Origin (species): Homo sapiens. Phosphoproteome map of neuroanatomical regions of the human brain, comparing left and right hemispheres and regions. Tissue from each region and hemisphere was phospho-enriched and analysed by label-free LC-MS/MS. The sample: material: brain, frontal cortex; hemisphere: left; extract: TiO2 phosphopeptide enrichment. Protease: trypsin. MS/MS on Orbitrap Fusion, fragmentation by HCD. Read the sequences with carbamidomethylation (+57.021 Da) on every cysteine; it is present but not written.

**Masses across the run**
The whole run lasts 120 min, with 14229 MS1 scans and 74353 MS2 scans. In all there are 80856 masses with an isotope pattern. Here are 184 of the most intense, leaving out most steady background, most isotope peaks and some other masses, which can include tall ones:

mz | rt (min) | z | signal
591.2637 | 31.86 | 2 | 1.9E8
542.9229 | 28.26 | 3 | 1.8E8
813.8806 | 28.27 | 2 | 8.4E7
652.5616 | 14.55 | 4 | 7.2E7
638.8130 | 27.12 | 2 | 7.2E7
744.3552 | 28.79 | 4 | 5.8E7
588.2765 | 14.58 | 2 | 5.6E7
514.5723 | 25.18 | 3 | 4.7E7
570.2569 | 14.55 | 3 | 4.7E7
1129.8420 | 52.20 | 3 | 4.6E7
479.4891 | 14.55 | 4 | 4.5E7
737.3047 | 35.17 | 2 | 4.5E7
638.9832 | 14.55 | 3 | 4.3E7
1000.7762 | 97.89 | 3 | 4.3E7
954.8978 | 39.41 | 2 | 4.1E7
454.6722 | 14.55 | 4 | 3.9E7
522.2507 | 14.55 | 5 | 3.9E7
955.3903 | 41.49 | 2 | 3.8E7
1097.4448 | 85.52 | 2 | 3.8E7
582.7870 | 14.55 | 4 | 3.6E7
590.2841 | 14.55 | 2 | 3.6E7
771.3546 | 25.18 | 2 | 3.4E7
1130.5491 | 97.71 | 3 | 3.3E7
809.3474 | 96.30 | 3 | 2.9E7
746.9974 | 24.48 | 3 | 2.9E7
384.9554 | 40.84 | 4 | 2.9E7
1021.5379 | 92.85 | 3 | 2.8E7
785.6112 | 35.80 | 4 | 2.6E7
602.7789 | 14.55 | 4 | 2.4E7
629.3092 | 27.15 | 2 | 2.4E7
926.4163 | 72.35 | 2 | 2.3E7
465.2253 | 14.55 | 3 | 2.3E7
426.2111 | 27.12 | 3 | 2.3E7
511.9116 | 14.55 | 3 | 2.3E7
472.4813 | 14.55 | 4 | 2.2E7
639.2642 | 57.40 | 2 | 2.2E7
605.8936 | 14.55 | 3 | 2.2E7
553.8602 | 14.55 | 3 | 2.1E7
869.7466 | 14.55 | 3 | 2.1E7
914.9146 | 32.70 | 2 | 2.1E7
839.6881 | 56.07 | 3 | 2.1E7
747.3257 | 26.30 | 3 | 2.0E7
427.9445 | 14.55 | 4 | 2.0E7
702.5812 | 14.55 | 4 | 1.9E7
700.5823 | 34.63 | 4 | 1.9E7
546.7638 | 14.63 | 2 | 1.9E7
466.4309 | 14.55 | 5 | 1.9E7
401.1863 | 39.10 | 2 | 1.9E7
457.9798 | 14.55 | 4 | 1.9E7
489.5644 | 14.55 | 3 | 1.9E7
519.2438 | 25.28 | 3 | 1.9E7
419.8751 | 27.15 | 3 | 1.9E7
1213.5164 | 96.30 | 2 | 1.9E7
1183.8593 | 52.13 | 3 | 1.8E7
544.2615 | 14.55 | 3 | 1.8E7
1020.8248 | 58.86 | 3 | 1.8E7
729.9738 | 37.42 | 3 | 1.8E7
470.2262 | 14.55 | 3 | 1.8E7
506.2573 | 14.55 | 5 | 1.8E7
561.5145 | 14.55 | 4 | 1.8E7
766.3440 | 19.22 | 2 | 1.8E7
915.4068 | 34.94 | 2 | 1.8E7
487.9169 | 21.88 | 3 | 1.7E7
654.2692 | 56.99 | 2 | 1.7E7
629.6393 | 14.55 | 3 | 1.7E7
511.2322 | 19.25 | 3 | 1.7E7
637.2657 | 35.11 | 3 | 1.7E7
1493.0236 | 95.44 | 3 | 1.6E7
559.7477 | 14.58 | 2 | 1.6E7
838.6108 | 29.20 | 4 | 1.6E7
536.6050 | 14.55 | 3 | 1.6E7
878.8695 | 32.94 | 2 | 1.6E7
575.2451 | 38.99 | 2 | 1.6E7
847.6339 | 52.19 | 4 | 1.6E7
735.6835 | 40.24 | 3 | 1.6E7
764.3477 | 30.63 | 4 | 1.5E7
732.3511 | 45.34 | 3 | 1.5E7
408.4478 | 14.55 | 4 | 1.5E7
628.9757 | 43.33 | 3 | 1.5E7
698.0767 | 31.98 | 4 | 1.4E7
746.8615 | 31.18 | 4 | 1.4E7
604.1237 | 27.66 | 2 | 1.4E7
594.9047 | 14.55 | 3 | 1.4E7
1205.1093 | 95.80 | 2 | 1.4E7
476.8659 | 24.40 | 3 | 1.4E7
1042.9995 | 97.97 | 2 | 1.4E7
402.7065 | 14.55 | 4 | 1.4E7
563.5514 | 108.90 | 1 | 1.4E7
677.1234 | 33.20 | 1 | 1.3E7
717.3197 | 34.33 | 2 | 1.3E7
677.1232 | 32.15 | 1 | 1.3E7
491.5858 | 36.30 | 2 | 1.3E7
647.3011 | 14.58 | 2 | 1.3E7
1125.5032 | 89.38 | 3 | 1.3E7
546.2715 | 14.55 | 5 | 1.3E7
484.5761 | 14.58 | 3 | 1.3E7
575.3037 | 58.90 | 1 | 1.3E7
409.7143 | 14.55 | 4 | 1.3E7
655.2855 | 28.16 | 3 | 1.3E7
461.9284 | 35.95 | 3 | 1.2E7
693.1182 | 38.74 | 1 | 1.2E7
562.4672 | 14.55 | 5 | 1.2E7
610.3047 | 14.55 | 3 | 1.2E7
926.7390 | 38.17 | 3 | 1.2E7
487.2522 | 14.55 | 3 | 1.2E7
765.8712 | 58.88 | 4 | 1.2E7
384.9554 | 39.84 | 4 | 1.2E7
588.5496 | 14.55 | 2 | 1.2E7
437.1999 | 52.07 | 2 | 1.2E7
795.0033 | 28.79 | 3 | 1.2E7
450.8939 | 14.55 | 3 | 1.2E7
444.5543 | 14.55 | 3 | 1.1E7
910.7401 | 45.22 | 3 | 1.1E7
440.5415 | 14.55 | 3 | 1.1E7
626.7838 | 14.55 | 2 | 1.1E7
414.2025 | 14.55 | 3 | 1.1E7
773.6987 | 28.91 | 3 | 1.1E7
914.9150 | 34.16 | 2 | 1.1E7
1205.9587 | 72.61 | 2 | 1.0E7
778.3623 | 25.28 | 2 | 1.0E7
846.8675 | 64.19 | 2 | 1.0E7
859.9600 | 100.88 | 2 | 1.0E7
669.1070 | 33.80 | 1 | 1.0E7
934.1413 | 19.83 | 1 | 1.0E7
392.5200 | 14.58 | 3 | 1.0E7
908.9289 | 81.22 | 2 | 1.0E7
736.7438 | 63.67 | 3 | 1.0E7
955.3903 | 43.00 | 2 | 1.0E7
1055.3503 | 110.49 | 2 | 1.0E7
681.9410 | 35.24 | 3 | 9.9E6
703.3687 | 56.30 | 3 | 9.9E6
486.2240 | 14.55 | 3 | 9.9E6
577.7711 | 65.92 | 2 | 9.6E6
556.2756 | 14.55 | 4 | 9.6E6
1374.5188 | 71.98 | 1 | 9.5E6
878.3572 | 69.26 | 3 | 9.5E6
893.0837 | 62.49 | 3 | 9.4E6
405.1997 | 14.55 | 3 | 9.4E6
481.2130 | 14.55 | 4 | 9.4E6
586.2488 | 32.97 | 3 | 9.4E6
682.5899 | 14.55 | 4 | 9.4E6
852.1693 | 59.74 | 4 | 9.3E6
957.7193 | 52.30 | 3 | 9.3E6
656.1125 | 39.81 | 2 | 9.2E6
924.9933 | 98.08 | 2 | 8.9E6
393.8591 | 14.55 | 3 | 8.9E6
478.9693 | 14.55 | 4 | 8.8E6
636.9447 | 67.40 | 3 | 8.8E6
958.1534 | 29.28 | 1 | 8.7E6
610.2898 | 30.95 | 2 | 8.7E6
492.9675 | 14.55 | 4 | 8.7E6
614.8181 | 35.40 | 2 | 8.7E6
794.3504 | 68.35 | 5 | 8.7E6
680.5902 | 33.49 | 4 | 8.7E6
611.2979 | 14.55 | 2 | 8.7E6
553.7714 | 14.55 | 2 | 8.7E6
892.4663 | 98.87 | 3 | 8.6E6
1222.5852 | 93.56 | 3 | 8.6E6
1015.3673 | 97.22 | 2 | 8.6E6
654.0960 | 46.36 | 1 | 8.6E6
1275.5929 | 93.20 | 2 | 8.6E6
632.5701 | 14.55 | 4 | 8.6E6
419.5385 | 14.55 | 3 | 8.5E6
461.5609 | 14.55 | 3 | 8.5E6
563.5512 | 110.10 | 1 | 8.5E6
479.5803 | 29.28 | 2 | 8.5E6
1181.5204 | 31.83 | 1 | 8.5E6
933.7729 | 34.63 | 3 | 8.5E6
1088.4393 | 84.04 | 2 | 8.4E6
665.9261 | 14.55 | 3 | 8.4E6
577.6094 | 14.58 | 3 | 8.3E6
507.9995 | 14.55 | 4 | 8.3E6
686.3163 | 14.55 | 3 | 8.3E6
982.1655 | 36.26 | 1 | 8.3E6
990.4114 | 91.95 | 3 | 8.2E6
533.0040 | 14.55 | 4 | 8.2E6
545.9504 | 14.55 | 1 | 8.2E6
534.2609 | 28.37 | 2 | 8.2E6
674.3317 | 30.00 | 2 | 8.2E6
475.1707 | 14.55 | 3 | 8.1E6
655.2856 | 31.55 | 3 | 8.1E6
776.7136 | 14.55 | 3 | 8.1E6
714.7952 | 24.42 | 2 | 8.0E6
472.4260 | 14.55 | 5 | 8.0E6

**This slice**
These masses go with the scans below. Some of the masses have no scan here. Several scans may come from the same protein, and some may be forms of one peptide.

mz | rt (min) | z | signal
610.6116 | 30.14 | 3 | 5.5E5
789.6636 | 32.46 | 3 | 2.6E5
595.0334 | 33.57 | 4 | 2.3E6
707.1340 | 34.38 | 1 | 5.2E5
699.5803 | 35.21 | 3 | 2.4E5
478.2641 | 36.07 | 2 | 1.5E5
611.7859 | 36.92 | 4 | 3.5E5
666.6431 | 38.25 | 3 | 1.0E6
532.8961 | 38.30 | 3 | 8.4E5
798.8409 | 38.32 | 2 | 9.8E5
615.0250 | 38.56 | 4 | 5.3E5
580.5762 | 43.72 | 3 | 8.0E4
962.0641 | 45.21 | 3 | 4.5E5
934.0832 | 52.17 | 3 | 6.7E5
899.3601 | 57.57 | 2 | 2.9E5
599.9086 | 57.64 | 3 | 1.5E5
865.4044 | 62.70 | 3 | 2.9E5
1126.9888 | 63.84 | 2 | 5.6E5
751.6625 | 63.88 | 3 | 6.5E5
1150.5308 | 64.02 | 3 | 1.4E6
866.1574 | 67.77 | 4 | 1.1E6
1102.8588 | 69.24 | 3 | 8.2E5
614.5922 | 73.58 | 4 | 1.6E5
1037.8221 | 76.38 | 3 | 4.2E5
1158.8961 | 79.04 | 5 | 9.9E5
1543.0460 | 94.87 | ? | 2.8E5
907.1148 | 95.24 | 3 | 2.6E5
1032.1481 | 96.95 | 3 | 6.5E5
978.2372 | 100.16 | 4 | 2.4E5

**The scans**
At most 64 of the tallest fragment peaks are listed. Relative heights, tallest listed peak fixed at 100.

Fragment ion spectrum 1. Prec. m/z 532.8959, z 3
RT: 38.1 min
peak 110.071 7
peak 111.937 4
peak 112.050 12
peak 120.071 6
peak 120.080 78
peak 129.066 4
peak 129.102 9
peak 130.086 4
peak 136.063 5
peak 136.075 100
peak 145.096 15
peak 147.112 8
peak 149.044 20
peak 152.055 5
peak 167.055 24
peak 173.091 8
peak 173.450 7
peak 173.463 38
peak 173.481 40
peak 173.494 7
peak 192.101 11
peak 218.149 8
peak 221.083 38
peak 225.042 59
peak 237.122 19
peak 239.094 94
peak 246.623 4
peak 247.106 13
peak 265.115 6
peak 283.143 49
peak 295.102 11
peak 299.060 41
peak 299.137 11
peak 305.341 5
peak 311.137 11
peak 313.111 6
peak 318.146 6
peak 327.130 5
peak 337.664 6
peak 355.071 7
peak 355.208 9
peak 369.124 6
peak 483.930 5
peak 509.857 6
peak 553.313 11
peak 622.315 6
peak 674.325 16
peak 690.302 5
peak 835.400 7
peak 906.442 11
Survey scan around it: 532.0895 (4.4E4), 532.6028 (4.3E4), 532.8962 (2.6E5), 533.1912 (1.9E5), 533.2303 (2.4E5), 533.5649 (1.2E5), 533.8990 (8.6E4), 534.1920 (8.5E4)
Peak labels: 147.112: y1, 218.149: y2, 355.208: y3, 553.313: y5, 311.137: b2, 129.102: y1-H2O, 130.086: y1-NH3, 283.143: a2, 110.071: Imm-H, 120.080: Imm-F, 136.075: Imm-Y
First choice: FYYTAGSSS(+79.97)PTHAK - 0.35; FYY(+79.97)TAGSSSPTHAK - 0.15; FYYTAGS(+79.97)SSPTHAK - 0.15; FYYTAGSS(+79.97)SPTHAK - 0.10; other - 0.25
Same sequence; the site is what is uncertain.
Protein: Claudin-11 (CLDN11, O75508), if the peptide is right

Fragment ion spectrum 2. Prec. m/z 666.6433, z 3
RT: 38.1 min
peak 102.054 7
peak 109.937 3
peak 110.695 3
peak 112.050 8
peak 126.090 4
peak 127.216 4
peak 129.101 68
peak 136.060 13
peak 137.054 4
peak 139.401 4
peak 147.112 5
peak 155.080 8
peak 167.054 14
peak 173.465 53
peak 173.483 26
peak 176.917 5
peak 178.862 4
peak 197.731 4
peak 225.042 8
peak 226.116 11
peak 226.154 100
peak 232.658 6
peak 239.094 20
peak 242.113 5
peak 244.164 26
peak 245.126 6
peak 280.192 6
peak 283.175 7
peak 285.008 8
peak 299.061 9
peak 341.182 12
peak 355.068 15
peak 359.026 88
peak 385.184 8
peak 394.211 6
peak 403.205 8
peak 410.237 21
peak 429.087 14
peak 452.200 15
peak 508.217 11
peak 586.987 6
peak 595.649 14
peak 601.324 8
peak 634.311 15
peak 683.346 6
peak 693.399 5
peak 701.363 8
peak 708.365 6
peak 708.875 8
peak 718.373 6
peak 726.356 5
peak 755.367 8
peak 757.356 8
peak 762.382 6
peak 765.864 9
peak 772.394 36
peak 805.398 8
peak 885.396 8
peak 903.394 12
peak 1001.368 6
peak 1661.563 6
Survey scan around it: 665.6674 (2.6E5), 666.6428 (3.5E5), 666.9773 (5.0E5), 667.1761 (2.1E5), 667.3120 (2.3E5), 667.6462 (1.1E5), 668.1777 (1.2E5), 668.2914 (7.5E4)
Peak labels: 147.112: y1, 244.164: y2, 508.217: y4, 1001.368: y8, 242.113: b3, 701.363: b7, 772.394: b8, 129.101: y1-H2O, 226.154: y2-H2O, 410.237: y4-H3PO4, 903.394: y8-H3PO4, 452.200: y8-H3PO4(2+), 765.864: y14-H3PO4(2+), 683.346: b7-H2O, 755.367: b8-NH3, 283.175: internal GPK
First choice: SGPKPFSAPKPQTS(+79.97)PS(+79.97)PK - 0.80; SGPKPFSAPKPQT(+79.97)SPS(+79.97)PK - 0.10
Same sequence; the site is what is uncertain.
Protein: Adenylyl cyclase-associated protein 1 (CAP1, Q01518)

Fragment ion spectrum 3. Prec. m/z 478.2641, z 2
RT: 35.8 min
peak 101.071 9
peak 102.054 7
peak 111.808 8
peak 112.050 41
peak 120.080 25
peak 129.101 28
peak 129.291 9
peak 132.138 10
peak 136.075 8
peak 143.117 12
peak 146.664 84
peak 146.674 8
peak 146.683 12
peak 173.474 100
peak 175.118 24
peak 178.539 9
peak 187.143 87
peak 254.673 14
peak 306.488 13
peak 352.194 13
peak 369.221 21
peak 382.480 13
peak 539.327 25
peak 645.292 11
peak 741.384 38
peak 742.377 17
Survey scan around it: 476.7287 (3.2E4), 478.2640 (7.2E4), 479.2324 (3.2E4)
Peak labels: 175.118: y1, 539.327: y5, 741.384: y7, 187.143: a2
First choice: TLSDVPAPR - 0.65; other - 0.35
Protein: Dynein axonemal heavy chain 3 (DNAH3, Q8TD57), if the peptide is right

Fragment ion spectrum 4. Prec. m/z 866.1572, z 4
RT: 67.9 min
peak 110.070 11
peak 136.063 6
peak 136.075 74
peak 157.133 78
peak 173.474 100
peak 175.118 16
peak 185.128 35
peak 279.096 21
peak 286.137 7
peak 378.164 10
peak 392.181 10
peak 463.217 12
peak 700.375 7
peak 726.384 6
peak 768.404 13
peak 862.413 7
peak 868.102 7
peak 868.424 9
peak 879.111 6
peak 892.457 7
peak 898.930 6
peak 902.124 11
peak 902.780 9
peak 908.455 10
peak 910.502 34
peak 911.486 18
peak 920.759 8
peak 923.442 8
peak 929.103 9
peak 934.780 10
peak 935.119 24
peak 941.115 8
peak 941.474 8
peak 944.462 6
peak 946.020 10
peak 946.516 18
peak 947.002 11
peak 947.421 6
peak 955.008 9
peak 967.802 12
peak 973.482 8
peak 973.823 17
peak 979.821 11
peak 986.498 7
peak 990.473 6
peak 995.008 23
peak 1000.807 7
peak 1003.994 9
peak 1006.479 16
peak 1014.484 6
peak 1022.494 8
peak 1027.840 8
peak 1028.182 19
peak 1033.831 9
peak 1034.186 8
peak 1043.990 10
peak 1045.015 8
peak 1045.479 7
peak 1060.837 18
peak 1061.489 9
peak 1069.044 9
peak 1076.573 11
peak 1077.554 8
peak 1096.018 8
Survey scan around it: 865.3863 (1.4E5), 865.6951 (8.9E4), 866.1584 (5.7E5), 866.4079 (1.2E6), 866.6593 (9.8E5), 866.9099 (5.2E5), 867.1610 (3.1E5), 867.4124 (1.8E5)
Peak labels: 175.118: y1, 700.375: y6, 910.502: y8, 1043.990: y18(2+), 185.128: b2, 463.217: b4, 1076.573: y10-H3PO4, 995.008: y18-H3PO4(2+), 157.133: a2, 286.137: internal DVA, 378.164: internal YDV, 392.181: internal LYD, 110.070: Imm-H, 136.075: Imm-Y
First choice: ALYDVAEAEEHFPAPARPRS(+79.97)PS(+79.97)PISTLSHR - 0.55; other - 0.45
Protein: Metabotropic glutamate receptor 5 (GRM5, P41594), if the peptide is right

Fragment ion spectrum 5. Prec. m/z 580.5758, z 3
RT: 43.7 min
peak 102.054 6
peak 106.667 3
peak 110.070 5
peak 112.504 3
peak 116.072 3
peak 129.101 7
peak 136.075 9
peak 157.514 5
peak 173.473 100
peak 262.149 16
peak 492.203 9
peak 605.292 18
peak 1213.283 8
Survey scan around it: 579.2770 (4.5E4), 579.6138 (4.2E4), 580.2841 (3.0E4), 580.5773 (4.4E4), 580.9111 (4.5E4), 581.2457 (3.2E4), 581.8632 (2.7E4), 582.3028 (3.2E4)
Peak labels: 262.149: y2, 492.203: y4, 605.292: y5, 102.054: Imm-E, 110.070: Imm-H
First choice: TLHS(+79.97)DDEGTVLDDSR - 0.35; TLHSDDEGT(+79.97)VLDDSR - 0.15; T(+79.97)LHSDDEGTVLDDSR - 0.10; other - 0.40
Same sequence; the site is what is uncertain.
Protein: AH receptor-interacting protein (AIP, O00170), if the peptide is right

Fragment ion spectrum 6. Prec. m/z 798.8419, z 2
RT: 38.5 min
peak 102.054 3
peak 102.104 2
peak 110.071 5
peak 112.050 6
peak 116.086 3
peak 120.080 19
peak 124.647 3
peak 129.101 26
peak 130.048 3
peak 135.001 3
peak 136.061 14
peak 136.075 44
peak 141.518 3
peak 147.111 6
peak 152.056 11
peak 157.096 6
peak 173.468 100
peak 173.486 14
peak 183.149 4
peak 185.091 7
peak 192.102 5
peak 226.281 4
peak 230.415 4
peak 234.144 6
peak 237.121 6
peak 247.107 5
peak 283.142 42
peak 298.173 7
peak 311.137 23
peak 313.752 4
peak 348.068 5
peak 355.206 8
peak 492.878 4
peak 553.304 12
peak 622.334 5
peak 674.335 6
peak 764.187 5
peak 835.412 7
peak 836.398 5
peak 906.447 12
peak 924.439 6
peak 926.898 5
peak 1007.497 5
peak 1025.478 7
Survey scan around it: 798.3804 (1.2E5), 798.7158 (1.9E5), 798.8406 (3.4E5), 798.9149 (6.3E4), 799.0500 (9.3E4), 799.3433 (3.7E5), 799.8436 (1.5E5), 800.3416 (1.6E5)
Peak labels: 147.111: y1, 355.206: y3, 553.304: y5, 311.137: b2, 129.101: y1-H2O, 622.334: y6-H3PO4, 924.439: y10-H3PO4, 283.142: a2, 110.071: Imm-H, 120.080: Imm-F, 136.075: Imm-Y
First choice: FYYTAGSSS(+79.97)PTHAK - 0.75; FYYTAGSS(+79.97)SPTHAK - 0.05; other - 0.20
Same sequence; the site is what is uncertain.
Protein: Claudin-11 (CLDN11, O75508), if the peptide is right

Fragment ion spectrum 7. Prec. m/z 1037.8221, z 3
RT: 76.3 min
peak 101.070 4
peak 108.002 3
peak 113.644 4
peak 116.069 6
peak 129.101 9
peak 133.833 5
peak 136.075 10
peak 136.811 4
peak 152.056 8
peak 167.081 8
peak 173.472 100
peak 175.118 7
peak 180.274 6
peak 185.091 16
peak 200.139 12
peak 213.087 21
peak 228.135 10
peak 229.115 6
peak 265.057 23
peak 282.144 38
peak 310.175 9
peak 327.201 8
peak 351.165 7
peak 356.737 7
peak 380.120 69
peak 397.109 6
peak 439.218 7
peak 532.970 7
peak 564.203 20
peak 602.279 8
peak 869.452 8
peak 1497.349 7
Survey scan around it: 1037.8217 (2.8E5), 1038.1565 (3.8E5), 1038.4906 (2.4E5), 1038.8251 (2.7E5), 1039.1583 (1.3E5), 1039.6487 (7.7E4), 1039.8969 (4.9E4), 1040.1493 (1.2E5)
Peak labels: 116.069: y1, 380.120: y3, 564.203: y5, 228.135: b2, 327.201: b3, 185.091: y2-H3PO4, 265.057: y2-H2O, 282.144: y3-H3PO4, 310.175: b3-NH3, 439.218: b4-NH3, 602.279: b5-NH3, 101.070: a1, 200.139: a2, 229.115: internal VE, 136.075: Imm-Y
First choice: QVVEYYASQGISPGAPRPCTLATTPSPS(+79.97)P - 0.60; other - 0.40
Protein: Copine-6 (CPNE6, O95741), if the peptide is right

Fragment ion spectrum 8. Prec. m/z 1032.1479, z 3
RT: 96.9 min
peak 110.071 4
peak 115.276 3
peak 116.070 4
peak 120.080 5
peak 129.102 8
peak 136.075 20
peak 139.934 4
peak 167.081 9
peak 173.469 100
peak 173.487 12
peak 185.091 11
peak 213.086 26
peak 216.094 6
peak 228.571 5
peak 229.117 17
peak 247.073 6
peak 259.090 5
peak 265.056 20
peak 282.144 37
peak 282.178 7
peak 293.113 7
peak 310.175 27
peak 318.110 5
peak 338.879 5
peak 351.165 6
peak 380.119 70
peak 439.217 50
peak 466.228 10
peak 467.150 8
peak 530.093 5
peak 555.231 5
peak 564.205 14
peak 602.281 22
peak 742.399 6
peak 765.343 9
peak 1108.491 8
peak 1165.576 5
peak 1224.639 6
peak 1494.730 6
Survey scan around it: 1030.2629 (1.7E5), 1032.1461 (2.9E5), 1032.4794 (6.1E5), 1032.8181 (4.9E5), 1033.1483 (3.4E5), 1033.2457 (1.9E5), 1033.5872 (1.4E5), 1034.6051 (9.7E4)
Peak labels: 116.070: y1, 380.119: y3, 467.150: y4, 564.205: y5, 310.175: b3, 439.217: b4, 602.281: b5, 765.343: b6, 1108.491: b10, 185.091: y2-H3PO4, 265.056: y2-H2O, 282.144: y3-H3PO4, 466.228: y5-H3PO4, 282.178: a3, 229.117: internal VE, 293.113: internal EY, 136.075: Imm-Y
First choice: (-17.03)-QVVEYYASQGISPGAPRPCTLATTPSPS(+79.97)P - 0.90
Protein: Copine-6 (CPNE6, O95741)

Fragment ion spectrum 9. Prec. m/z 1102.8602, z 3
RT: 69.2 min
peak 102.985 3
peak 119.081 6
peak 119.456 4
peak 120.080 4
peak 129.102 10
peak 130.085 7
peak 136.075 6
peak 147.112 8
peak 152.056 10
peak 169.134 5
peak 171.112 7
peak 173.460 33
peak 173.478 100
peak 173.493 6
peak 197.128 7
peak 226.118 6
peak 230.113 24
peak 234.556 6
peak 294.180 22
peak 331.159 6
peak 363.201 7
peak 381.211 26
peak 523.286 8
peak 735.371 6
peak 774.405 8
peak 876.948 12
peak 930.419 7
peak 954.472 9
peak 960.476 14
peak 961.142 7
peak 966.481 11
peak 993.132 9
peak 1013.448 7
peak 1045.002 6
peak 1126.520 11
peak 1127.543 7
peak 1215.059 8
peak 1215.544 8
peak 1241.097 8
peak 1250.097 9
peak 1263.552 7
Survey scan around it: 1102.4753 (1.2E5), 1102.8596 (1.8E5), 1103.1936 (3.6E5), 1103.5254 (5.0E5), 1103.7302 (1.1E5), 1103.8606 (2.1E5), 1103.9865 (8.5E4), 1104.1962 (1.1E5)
Peak labels: 147.112: y1, 294.180: y2, 381.211: y3, 523.286: y5, 930.419: y8, 230.113: b2, 331.159: b3, 129.102: y1-H2O, 130.085: y1-NH3, 363.201: y3-H2O, 120.080: Imm-F, 136.075: Imm-Y
First choice: TQTPPVSPAPQPTEERLPSS(+79.97)PVYEDAASFK - 0.50; TQTPPVS(+79.97)PAPQPTEERLPSSPVYEDAASFK - 0.25; TQTPPVSPAPQPTEERLPS(+79.97)SPVYEDAASFK - 0.10; other - 0.15
Same sequence; the site is what is uncertain.
Protein: Src substrate cortactin (CTTN, Q14247)

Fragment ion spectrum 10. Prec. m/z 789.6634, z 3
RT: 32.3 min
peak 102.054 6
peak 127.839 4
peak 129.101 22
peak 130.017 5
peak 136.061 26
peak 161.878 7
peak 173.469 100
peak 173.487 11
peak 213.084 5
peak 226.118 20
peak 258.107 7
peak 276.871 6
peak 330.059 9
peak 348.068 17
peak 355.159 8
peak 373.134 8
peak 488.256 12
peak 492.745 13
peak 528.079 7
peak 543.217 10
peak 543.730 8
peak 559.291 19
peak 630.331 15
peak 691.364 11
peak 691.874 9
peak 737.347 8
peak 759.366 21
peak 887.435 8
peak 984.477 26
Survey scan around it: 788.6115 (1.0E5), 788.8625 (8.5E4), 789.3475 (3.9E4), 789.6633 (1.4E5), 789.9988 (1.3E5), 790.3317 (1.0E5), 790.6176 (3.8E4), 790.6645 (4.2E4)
Peak labels: 488.256: y5, 559.291: y6, 630.331: y7, 759.366: y8, 887.435: y9, 984.477: y10, 492.745: y10(2+), 543.217: b10-H3PO4(2+), 355.159: internal EPQ, 373.134: internal DQE, 102.054: Imm-E
First choice: SDSES(+79.97)KPDQEAEPQEAAGAQGR - 0.30; S(+79.97)DSESKPDQEAEPQEAAGAQGR - 0.30; SDS(+79.97)ESKPDQEAEPQEAAGAQGR - 0.25
Same sequence; the site is what is uncertain.
Protein: Band 4.1-like protein 3 (EPB41L3, Q9Y2J2)

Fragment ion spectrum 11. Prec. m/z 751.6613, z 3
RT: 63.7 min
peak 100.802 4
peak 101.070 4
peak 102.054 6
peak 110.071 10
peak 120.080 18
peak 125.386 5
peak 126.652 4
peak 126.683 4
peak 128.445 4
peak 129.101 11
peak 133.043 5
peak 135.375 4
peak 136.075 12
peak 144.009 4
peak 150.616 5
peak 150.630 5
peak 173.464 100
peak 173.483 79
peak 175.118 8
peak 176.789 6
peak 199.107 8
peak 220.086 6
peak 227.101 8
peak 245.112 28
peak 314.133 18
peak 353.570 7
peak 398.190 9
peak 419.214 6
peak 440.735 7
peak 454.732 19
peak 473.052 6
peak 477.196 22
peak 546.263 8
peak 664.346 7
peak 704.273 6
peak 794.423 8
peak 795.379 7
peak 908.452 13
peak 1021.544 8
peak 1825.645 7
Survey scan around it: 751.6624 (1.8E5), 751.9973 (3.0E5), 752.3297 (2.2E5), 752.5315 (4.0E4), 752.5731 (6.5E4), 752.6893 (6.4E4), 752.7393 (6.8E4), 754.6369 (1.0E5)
Peak labels: 245.112: y2, 795.379: b7, 398.190: b7(2+), 908.452: b8, 454.732: b8(2+), 1021.544: b9, 227.101: y2-H2O, 314.133: y3-H3PO4, 477.196: y4-H3PO4, 101.070: Imm-Q, 102.054: Imm-E, 110.071: Imm-H, 136.075: Imm-Y
First choice: HKQNSEALIANDELDYS(+79.97)PE - 0.90
Protein: Solute carrier family 7 member 14 (SLC7A14, Q8TBB6)

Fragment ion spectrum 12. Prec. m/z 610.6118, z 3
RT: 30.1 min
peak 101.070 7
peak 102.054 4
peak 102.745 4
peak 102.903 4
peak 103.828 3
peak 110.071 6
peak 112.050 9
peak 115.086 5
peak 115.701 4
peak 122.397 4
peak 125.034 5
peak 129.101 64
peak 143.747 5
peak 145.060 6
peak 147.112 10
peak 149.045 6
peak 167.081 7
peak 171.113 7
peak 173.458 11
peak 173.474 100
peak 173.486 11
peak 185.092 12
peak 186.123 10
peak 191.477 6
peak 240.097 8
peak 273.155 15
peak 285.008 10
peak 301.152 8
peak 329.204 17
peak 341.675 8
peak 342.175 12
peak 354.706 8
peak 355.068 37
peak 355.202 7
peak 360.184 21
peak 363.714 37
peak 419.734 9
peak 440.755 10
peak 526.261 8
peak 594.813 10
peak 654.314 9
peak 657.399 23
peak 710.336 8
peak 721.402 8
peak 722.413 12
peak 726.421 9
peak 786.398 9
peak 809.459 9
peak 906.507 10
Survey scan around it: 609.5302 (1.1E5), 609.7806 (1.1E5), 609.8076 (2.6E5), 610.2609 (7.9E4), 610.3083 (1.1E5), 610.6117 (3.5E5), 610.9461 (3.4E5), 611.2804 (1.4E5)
Peak labels: 147.112: y1, 657.399: y6, 329.204: y6(2+), 145.060: b2, 273.155: b3, 360.184: b4, 129.101: y1-H2O, 726.421: y7-H3PO4, 363.714: y7-H3PO4(2+), 342.175: b4-H2O, 526.261: b6-H3PO4, 710.336: b8-H3PO4
First choice: SGKSPS(+79.97)PSPTS(+79.97)PGSLRK - 0.50; SGKSPSPS(+79.97)PTS(+79.97)PGSLRK - 0.35; SGKS(+79.97)PSPSPTS(+79.97)PGSLRK - 0.10; SGKSPSPSPT(+79.97)S(+79.97)PGSLRK - 0.05
Same sequence; the site is what is uncertain.
Protein: Serine/threonine-protein kinase DCLK1 (DCLK1, O15075)

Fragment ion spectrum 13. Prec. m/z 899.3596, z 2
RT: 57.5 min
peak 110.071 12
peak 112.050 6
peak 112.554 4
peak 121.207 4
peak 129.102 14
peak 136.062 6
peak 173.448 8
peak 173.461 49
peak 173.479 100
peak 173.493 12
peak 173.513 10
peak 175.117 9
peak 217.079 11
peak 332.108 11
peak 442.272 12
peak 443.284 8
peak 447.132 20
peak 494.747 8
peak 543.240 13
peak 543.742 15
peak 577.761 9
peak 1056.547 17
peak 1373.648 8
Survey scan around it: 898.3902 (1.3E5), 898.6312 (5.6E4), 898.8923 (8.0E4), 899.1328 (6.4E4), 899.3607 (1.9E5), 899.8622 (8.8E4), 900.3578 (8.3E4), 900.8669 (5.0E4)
Peak labels: 175.117: y1, 442.272: y4, 217.079: b2, 332.108: b3, 447.132: b4, 577.761: y10-H3PO4(2+), 110.071: Imm-H
First choice: TDDDVPS(+79.97)LHS(+79.97)EPVAR - 0.90
Protein: Metabotropic glutamate receptor 5 (GRM5, P41594)

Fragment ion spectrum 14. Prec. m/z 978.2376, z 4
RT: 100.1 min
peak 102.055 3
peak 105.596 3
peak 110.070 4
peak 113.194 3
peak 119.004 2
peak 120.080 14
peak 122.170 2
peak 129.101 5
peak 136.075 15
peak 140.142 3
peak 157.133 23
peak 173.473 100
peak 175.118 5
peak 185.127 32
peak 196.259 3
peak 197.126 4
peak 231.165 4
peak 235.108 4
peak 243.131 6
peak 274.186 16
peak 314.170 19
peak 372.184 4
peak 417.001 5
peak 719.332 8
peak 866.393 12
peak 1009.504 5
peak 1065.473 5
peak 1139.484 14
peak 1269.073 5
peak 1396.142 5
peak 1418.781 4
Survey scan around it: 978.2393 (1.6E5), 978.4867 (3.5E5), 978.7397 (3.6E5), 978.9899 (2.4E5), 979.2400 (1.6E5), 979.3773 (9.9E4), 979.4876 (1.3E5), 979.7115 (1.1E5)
Peak labels: 175.118: y1, 274.186: y2, 719.332: y6, 866.393: y7, 1139.484: y10, 185.127: b2, 314.170: b3, 372.184: y3-NH3, 157.133: a2, 235.108: internal AY, 243.131: internal LE, 102.055: Imm-E, 120.080: Imm-F, 136.075: Imm-Y
First choice: ALEIFAYALQYFKEQALKELSDQAGSEFENSDVR - 0.60; other - 0.40
Protein: Heat shock 70 kDa protein 12A (HSPA12A, O43301), if the peptide is right

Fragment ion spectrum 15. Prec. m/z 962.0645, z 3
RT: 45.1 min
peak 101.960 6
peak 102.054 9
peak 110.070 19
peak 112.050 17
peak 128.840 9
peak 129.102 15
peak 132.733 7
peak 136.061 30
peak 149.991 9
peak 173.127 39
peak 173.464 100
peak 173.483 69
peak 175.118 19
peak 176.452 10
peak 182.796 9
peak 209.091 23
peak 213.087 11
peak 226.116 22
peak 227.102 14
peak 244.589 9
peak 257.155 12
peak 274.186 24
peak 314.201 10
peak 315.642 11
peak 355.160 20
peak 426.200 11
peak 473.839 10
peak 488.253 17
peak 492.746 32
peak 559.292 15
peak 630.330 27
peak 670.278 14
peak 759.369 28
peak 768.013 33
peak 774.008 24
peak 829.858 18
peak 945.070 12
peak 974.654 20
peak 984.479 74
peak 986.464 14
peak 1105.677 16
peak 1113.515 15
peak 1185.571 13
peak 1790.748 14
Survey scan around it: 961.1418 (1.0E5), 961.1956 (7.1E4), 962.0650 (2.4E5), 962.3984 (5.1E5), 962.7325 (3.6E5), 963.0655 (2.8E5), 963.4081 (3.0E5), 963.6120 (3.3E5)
Peak labels: 175.118: y1, 488.253: y5, 559.292: y6, 630.330: y7, 759.369: y8, 984.479: y10, 492.746: y10(2+), 1113.515: y11, 227.102: b2-H2O, 355.160: internal EPQ, 102.054: Imm-E
First choice: (+42.01)-TTES(+79.97)GSDSESKPDQEAEPQEAAGAQGR - 0.20; (+42.01)-TTESGSDSES(+79.97)KPDQEAEPQEAAGAQGR - 0.20; (+42.01)-TTESGS(+79.97)DSESKPDQEAEPQEAAGAQGR - 0.15; (+42.01)-TTESGSDS(+79.97)ESKPDQEAEPQEAAGAQGR - 0.15; other - 0.30
Same sequence; the site is what is uncertain.
Protein: Band 4.1-like protein 3 (EPB41L3, Q9Y2J2), if the peptide is right

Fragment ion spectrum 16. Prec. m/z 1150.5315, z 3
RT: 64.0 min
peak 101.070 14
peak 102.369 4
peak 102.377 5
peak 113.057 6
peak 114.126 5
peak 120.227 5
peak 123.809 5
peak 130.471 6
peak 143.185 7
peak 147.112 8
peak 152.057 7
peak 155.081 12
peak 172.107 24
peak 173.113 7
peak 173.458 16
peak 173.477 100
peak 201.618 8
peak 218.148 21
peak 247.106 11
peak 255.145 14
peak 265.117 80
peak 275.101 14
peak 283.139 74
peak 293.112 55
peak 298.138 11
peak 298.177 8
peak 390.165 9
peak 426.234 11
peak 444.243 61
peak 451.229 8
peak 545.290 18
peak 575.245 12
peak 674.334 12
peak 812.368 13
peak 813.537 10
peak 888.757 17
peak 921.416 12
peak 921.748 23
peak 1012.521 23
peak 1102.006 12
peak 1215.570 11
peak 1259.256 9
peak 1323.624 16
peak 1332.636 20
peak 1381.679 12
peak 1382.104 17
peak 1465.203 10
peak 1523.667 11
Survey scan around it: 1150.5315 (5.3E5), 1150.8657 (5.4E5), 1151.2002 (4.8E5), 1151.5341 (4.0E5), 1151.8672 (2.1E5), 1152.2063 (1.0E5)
Peak labels: 147.112: y1, 218.148: y2, 444.243: y4, 545.290: y5, 674.334: y6, 1012.521: y10, 293.112: b2, 426.234: y4-H2O, 1332.636: y26-H3PO4(2+), 275.101: b2-H2O, 265.117: a2, 283.139: internal PGQ, 298.138: internal EPA, 298.177: internal PLS, 101.070: Imm-Q
First choice: EYIPGQPPLSQSSDSS(+79.97)PTRNSEPAGLETPEAK - 0.30; EYIPGQPPLSQSSDSSPTRNS(+79.97)EPAGLETPEAK - 0.15; EYIPGQPPLSQSSDS(+79.97)SPTRNSEPAGLETPEAK - 0.10; EYIPGQPPLS(+79.97)QSSDSSPTRNSEPAGLETPEAK - 0.10; other - 0.35
Same sequence; the site is what is uncertain.
Protein: Bifunctional glutamate/proline--tRNA ligase (EPRS1, P07814), if the peptide is right

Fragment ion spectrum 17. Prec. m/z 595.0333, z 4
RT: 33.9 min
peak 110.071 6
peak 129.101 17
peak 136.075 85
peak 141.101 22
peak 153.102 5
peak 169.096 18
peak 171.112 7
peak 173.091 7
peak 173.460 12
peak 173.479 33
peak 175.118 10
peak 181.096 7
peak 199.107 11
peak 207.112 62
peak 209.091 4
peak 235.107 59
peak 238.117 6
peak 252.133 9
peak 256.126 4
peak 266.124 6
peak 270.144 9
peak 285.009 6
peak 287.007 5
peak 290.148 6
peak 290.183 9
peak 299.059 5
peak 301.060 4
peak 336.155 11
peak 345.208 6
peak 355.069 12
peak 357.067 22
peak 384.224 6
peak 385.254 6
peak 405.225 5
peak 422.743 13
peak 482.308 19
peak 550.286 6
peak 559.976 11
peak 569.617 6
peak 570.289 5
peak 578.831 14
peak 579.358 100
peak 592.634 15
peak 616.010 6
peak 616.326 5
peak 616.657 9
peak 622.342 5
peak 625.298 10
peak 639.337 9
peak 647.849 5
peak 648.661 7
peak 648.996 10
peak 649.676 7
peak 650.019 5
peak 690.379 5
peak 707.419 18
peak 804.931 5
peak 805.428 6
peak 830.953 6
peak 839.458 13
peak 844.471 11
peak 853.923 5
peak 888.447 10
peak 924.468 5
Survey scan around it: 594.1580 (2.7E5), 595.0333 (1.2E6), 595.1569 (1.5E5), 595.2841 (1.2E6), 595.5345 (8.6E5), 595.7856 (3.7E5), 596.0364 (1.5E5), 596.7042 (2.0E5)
Peak labels: 175.118: y1, 385.254: y3, 482.308: y4, 579.358: y5, 290.183: y5(2+), 707.419: y6, 844.471: y7, 422.743: y7(2+), 578.831: y10(2+), 622.342: y11(2+), 625.298: y16(3+), 235.107: b2, 336.155: b3, 888.447: y16-H3PO4(2+), 207.112: a2, 141.101: internal PA-CO, 169.096: internal PA, 171.112: internal TP-CO, 173.091: internal AT, 181.096: internal TP-H2O, 199.107: internal TP, 252.133: internal ATP-H2O, 266.124: internal HQ, 270.144: internal ATP, 110.071: Imm-H, 136.075: Imm-Y
First choice: YATPAPS(+79.97)AKS(+79.97)SPSKHQPPPIR - 0.35; YATPAPSAKS(+79.97)S(+79.97)PSKHQPPPIR - 0.30; YATPAPS(+79.97)AKSS(+79.97)PSKHQPPPIR - 0.25
Same sequence; the site is what is uncertain.
Protein: Dihydropyrimidinase-related protein 1 (CRMP1, Q14194)

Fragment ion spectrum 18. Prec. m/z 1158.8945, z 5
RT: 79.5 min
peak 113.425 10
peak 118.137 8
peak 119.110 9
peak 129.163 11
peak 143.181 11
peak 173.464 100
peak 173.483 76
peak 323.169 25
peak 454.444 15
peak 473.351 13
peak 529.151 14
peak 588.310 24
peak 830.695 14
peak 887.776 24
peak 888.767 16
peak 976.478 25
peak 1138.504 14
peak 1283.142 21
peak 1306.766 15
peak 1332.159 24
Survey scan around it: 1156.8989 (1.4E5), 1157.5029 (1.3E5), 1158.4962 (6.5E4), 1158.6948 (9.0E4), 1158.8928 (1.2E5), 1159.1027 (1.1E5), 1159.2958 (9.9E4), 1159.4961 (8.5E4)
Peak labels: no ion series assigned
First choice: none found

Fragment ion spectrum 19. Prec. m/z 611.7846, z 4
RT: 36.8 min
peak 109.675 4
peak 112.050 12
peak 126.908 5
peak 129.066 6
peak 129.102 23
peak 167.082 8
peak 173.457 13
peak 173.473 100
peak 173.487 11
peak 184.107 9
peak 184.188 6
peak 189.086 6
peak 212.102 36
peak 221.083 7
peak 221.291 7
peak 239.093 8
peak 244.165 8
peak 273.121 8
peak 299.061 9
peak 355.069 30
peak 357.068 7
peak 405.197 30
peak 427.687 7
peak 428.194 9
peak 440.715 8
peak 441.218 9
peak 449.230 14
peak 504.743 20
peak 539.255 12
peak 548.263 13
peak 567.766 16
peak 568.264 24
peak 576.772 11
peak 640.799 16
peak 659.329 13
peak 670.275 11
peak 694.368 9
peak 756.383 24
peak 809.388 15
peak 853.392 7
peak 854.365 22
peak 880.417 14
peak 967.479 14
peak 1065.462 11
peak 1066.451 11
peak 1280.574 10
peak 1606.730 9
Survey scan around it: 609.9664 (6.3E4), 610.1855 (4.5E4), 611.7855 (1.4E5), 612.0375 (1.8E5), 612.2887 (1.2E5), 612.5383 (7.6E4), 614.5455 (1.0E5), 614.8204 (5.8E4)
Peak labels: 244.165: y2, 670.275: y6, 854.365: y8, 427.687: y8(2+), 1065.462: y10, 694.368: b6, 809.388: b7, 405.197: b7(2+), 880.417: b8, 440.715: b8(2+), 504.743: b9(2+), 548.263: b10(2+), 576.772: b11(2+), 1280.574: b13, 640.799: b13(2+), 129.102: y1-H2O, 659.329: y7-H3PO4, 756.383: y8-H3PO4, 967.479: y10-H3PO4, 539.255: b10-H2O(2+), 567.766: b11-H2O(2+), 568.264: b11-NH3(2+), 129.066: internal GA, 184.107: internal PN-CO, 189.086: internal ST, 212.102: internal PN
First choice: REHASIDAQSGAGVPNPSTSAS(+79.97)PK - 0.70; REHASIDAQSGAGVPNPSTS(+79.97)ASPK - 0.15; REHASIDAQSGAGVPNPST(+79.97)SASPK - 0.10
Same sequence; the site is what is uncertain.
Protein: NAD-dependent protein deacetylase sirtuin-2 (SIRT2, Q8IXJ6)

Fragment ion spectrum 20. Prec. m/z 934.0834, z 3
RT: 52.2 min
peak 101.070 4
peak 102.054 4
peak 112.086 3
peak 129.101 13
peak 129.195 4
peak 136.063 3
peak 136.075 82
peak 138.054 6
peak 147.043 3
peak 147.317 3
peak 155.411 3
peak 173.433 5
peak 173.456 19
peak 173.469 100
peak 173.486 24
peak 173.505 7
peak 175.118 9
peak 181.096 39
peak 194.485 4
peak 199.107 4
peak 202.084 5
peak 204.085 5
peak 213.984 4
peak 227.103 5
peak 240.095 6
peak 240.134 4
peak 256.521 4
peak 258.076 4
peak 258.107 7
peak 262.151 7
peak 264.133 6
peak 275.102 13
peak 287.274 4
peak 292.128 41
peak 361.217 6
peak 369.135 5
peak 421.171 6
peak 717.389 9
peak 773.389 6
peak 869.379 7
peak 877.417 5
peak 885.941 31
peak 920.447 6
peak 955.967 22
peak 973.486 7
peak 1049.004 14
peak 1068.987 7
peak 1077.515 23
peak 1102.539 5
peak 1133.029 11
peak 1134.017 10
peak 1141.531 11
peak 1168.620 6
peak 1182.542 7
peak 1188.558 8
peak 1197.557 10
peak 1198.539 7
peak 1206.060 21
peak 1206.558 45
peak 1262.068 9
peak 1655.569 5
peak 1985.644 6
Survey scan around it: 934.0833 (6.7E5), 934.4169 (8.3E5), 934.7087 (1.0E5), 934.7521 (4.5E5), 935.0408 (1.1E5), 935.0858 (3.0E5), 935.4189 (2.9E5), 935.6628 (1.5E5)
Peak labels: 175.118: y1, 262.151: y2, 361.217: y3, 717.389: y6, 973.486: y8, 1102.539: y9, 773.389: y12(2+), 885.941: y14(2+), 292.128: b2, 421.171: b3, 877.417: y14-NH3(2+), 920.447: y15-H3PO4(2+), 955.967: y16-H3PO4(2+), 1049.004: y18-H3PO4(2+), 1077.515: y19-H3PO4(2+), 1141.531: y20-H3PO4(2+), 1206.060: y21-H3PO4(2+), 275.102: b2-NH3, 264.133: a2, 240.095: internal QE-H2O, 258.107: internal QE, 101.070: Imm-Q, 102.054: Imm-E, 112.086: Imm-R-NH3, 136.075: Imm-Y, 1206.558: y21-H3PO4(2+) M+1
First choice: YQEQGGEAS(+79.97)PQRTWEQQQEVVSR - 0.99
Protein: Drebrin-like protein (DBNL, Q9UJU6)

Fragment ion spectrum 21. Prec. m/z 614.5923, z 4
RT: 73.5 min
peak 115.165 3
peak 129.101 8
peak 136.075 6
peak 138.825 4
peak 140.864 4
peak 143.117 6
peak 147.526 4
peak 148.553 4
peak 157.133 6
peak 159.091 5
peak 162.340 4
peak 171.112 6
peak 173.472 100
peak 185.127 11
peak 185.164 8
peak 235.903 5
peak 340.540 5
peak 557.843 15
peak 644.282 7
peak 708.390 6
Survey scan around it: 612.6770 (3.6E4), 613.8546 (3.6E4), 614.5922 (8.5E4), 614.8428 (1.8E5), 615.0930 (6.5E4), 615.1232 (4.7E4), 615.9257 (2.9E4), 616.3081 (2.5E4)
Peak labels: 557.843: y10(2+), 708.390: y12(2+), 185.127: b2, 129.101: y1-H2O, 157.133: a2, 159.091: Imm-W
First choice: IAVGSDADVVIWDPDKLKTITAK - 0.60; other - 0.40
Protein: Dihydropyrimidinase-related protein 1 (CRMP1, Q14194), if the peptide is right

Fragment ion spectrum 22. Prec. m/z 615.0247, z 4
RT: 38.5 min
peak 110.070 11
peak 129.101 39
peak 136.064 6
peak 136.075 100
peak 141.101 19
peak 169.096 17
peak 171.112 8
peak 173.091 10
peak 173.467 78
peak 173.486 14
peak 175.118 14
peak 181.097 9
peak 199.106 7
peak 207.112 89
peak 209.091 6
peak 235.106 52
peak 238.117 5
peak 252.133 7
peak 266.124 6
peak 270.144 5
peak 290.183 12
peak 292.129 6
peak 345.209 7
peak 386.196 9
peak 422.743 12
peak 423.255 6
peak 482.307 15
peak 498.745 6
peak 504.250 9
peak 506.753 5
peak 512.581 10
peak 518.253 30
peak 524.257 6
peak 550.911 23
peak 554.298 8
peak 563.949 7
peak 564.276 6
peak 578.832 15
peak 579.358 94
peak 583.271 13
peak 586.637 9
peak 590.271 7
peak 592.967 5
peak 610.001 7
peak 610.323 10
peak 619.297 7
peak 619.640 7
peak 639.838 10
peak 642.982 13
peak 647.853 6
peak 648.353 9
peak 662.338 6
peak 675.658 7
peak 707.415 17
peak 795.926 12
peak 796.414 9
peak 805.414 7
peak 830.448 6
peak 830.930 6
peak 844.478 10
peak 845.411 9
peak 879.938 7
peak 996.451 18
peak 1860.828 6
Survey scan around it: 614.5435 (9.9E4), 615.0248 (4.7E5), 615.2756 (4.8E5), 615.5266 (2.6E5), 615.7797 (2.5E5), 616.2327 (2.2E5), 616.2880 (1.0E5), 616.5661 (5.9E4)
Peak labels: 175.118: y1, 482.307: y4, 579.358: y5, 290.183: y5(2+), 707.415: y6, 844.478: y7, 422.743: y7(2+), 578.832: y10(2+), 662.338: y11(2+), 845.411: y14(2+), 235.106: b2, 504.250: b5, 796.414: y14-H3PO4(2+), 207.112: a2, 141.101: internal PA-CO, 169.096: internal PA, 171.112: internal TP-CO, 173.091: internal AT, 181.097: internal TP-H2O, 199.106: internal TP, 252.133: internal ATP-H2O, 266.124: internal HQ, 270.144: internal ATP, 110.070: Imm-H, 136.075: Imm-Y
First choice: YATPAPS(+79.97)AKS(+79.97)S(+79.97)PSKHQPPPIR - 0.50; YAT(+79.97)PAPS(+79.97)AKSS(+79.97)PSKHQPPPIR - 0.25; YAT(+79.97)PAPSAKS(+79.97)S(+79.97)PSKHQPPPIR - 0.15
Same sequence; the site is what is uncertain.
Protein: Dihydropyrimidinase-related protein 1 (CRMP1, Q14194)

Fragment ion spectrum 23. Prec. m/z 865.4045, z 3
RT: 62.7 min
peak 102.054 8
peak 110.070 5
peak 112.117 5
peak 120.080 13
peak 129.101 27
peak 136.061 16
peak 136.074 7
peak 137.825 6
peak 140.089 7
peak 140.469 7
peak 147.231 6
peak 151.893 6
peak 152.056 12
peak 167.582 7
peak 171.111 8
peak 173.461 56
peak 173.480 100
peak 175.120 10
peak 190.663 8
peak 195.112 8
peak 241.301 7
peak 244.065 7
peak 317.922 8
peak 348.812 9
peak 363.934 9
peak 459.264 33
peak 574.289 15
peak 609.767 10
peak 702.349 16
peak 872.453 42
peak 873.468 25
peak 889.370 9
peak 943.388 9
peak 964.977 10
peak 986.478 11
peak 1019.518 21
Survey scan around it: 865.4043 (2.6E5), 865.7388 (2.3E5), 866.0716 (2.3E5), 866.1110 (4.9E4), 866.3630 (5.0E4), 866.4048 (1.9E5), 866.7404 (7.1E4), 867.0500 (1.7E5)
Peak labels: 175.120: y1, 459.264: y4, 574.289: y5, 702.349: y6, 872.453: y8, 1019.518: y9, 102.054: Imm-E, 120.080: Imm-F
First choice: MKEPSS(+79.97)PPPAPTSSTFGLQDGNLR - 0.45; MKEPS(+79.97)SPPPAPTSSTFGLQDGNLR - 0.15; MKEPSSPPPAPTS(+79.97)STFGLQDGNLR - 0.10; MKEPSSPPPAPTSS(+79.97)TFGLQDGNLR - 0.10; other - 0.20
Same sequence; the site is what is uncertain.
Protein: MICOS complex subunit MIC25 (CHCHD6, Q9BRQ6), if the peptide is right

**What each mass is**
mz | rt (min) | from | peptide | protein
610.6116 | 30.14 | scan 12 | SGKSPS(+79.97)PSPTS(+79.97)PGSLRK (site uncertain) | DCLK1
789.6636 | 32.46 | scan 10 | SDSES(+79.97)KPDQEAEPQEAAGAQGR (site uncertain) | EPB41L3
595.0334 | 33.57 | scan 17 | YATPAPS(+79.97)AKS(+79.97)SPSKHQPPPIR (site uncertain) | CRMP1
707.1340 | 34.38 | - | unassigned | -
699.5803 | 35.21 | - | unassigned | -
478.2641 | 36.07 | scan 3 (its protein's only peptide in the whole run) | TLSDVPAPR (uncertain) | DNAH3, if the peptide is right (rests on one peptide)
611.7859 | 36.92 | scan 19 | REHASIDAQSGAGVPNPSTSAS(+79.97)PK (site uncertain) | SIRT2
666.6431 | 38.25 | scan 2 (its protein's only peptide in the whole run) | SGPKPFSAPKPQTS(+79.97)PS(+79.97)PK (site uncertain) | CAP1 (rests on one peptide)
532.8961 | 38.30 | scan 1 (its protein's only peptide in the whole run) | FYYTAGSSS(+79.97)PTHAK (only a guess) | CLDN11, if the peptide is right (rests on one peptide)
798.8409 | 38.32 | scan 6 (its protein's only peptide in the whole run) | FYYTAGSSS(+79.97)PTHAK (uncertain) | CLDN11, if the peptide is right (rests on one peptide)
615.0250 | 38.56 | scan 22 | YATPAPS(+79.97)AKS(+79.97)S(+79.97)PSKHQPPPIR (site uncertain) | CRMP1
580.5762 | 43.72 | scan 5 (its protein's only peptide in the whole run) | TLHS(+79.97)DDEGTVLDDSR (only a guess) | AIP, if the peptide is right (rests on one peptide)
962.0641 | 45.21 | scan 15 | (+42.01)-TTES(+79.97)GSDSESKPDQEAEPQEAAGAQGR (only a guess) | EPB41L3, if the peptide is right
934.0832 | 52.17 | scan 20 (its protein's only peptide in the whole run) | YQEQGGEAS(+79.97)PQRTWEQQQEVVSR | DBNL (rests on one peptide)
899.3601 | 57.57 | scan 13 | TDDDVPS(+79.97)LHS(+79.97)EPVAR | GRM5
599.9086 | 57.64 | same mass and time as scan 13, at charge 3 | TDDDVPS(+79.97)LHS(+79.97)EPVAR | GRM5
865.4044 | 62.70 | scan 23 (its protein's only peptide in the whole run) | MKEPSS(+79.97)PPPAPTSSTFGLQDGNLR (only a guess) | CHCHD6, if the peptide is right (rests on one peptide)
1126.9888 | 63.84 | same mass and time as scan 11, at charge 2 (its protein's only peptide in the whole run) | HKQNSEALIANDELDYS(+79.97)PE | SLC7A14 (rests on one peptide)
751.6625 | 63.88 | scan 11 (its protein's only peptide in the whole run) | HKQNSEALIANDELDYS(+79.97)PE | SLC7A14 (rests on one peptide)
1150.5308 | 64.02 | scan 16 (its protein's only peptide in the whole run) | EYIPGQPPLSQSSDSS(+79.97)PTRNSEPAGLETPEAK (only a guess) | EPRS1, if the peptide is right (rests on one peptide)
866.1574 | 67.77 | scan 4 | ALYDVAEAEEHFPAPARPRS(+79.97)PS(+79.97)PISTLSHR (uncertain) | GRM5, if the peptide is right
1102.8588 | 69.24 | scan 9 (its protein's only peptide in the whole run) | TQTPPVSPAPQPTEERLPSS(+79.97)PVYEDAASFK (site uncertain) | CTTN (rests on one peptide)
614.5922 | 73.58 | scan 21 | IAVGSDADVVIWDPDKLKTITAK (uncertain) | CRMP1, if the peptide is right
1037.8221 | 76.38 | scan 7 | QVVEYYASQGISPGAPRPCTLATTPSPS(+79.97)P (uncertain) | CPNE6, if the peptide is right
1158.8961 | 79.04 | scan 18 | unassigned | -
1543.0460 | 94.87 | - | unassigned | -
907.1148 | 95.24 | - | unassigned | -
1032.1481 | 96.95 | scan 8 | (-17.03)-QVVEYYASQGISPGAPRPCTLATTPSPS(+79.97)P | CPNE6
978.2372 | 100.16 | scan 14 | ALEIFAYALQYFKEQALKELSDQAGSEFENSDVR (uncertain) | HSPA12A, if the peptide is right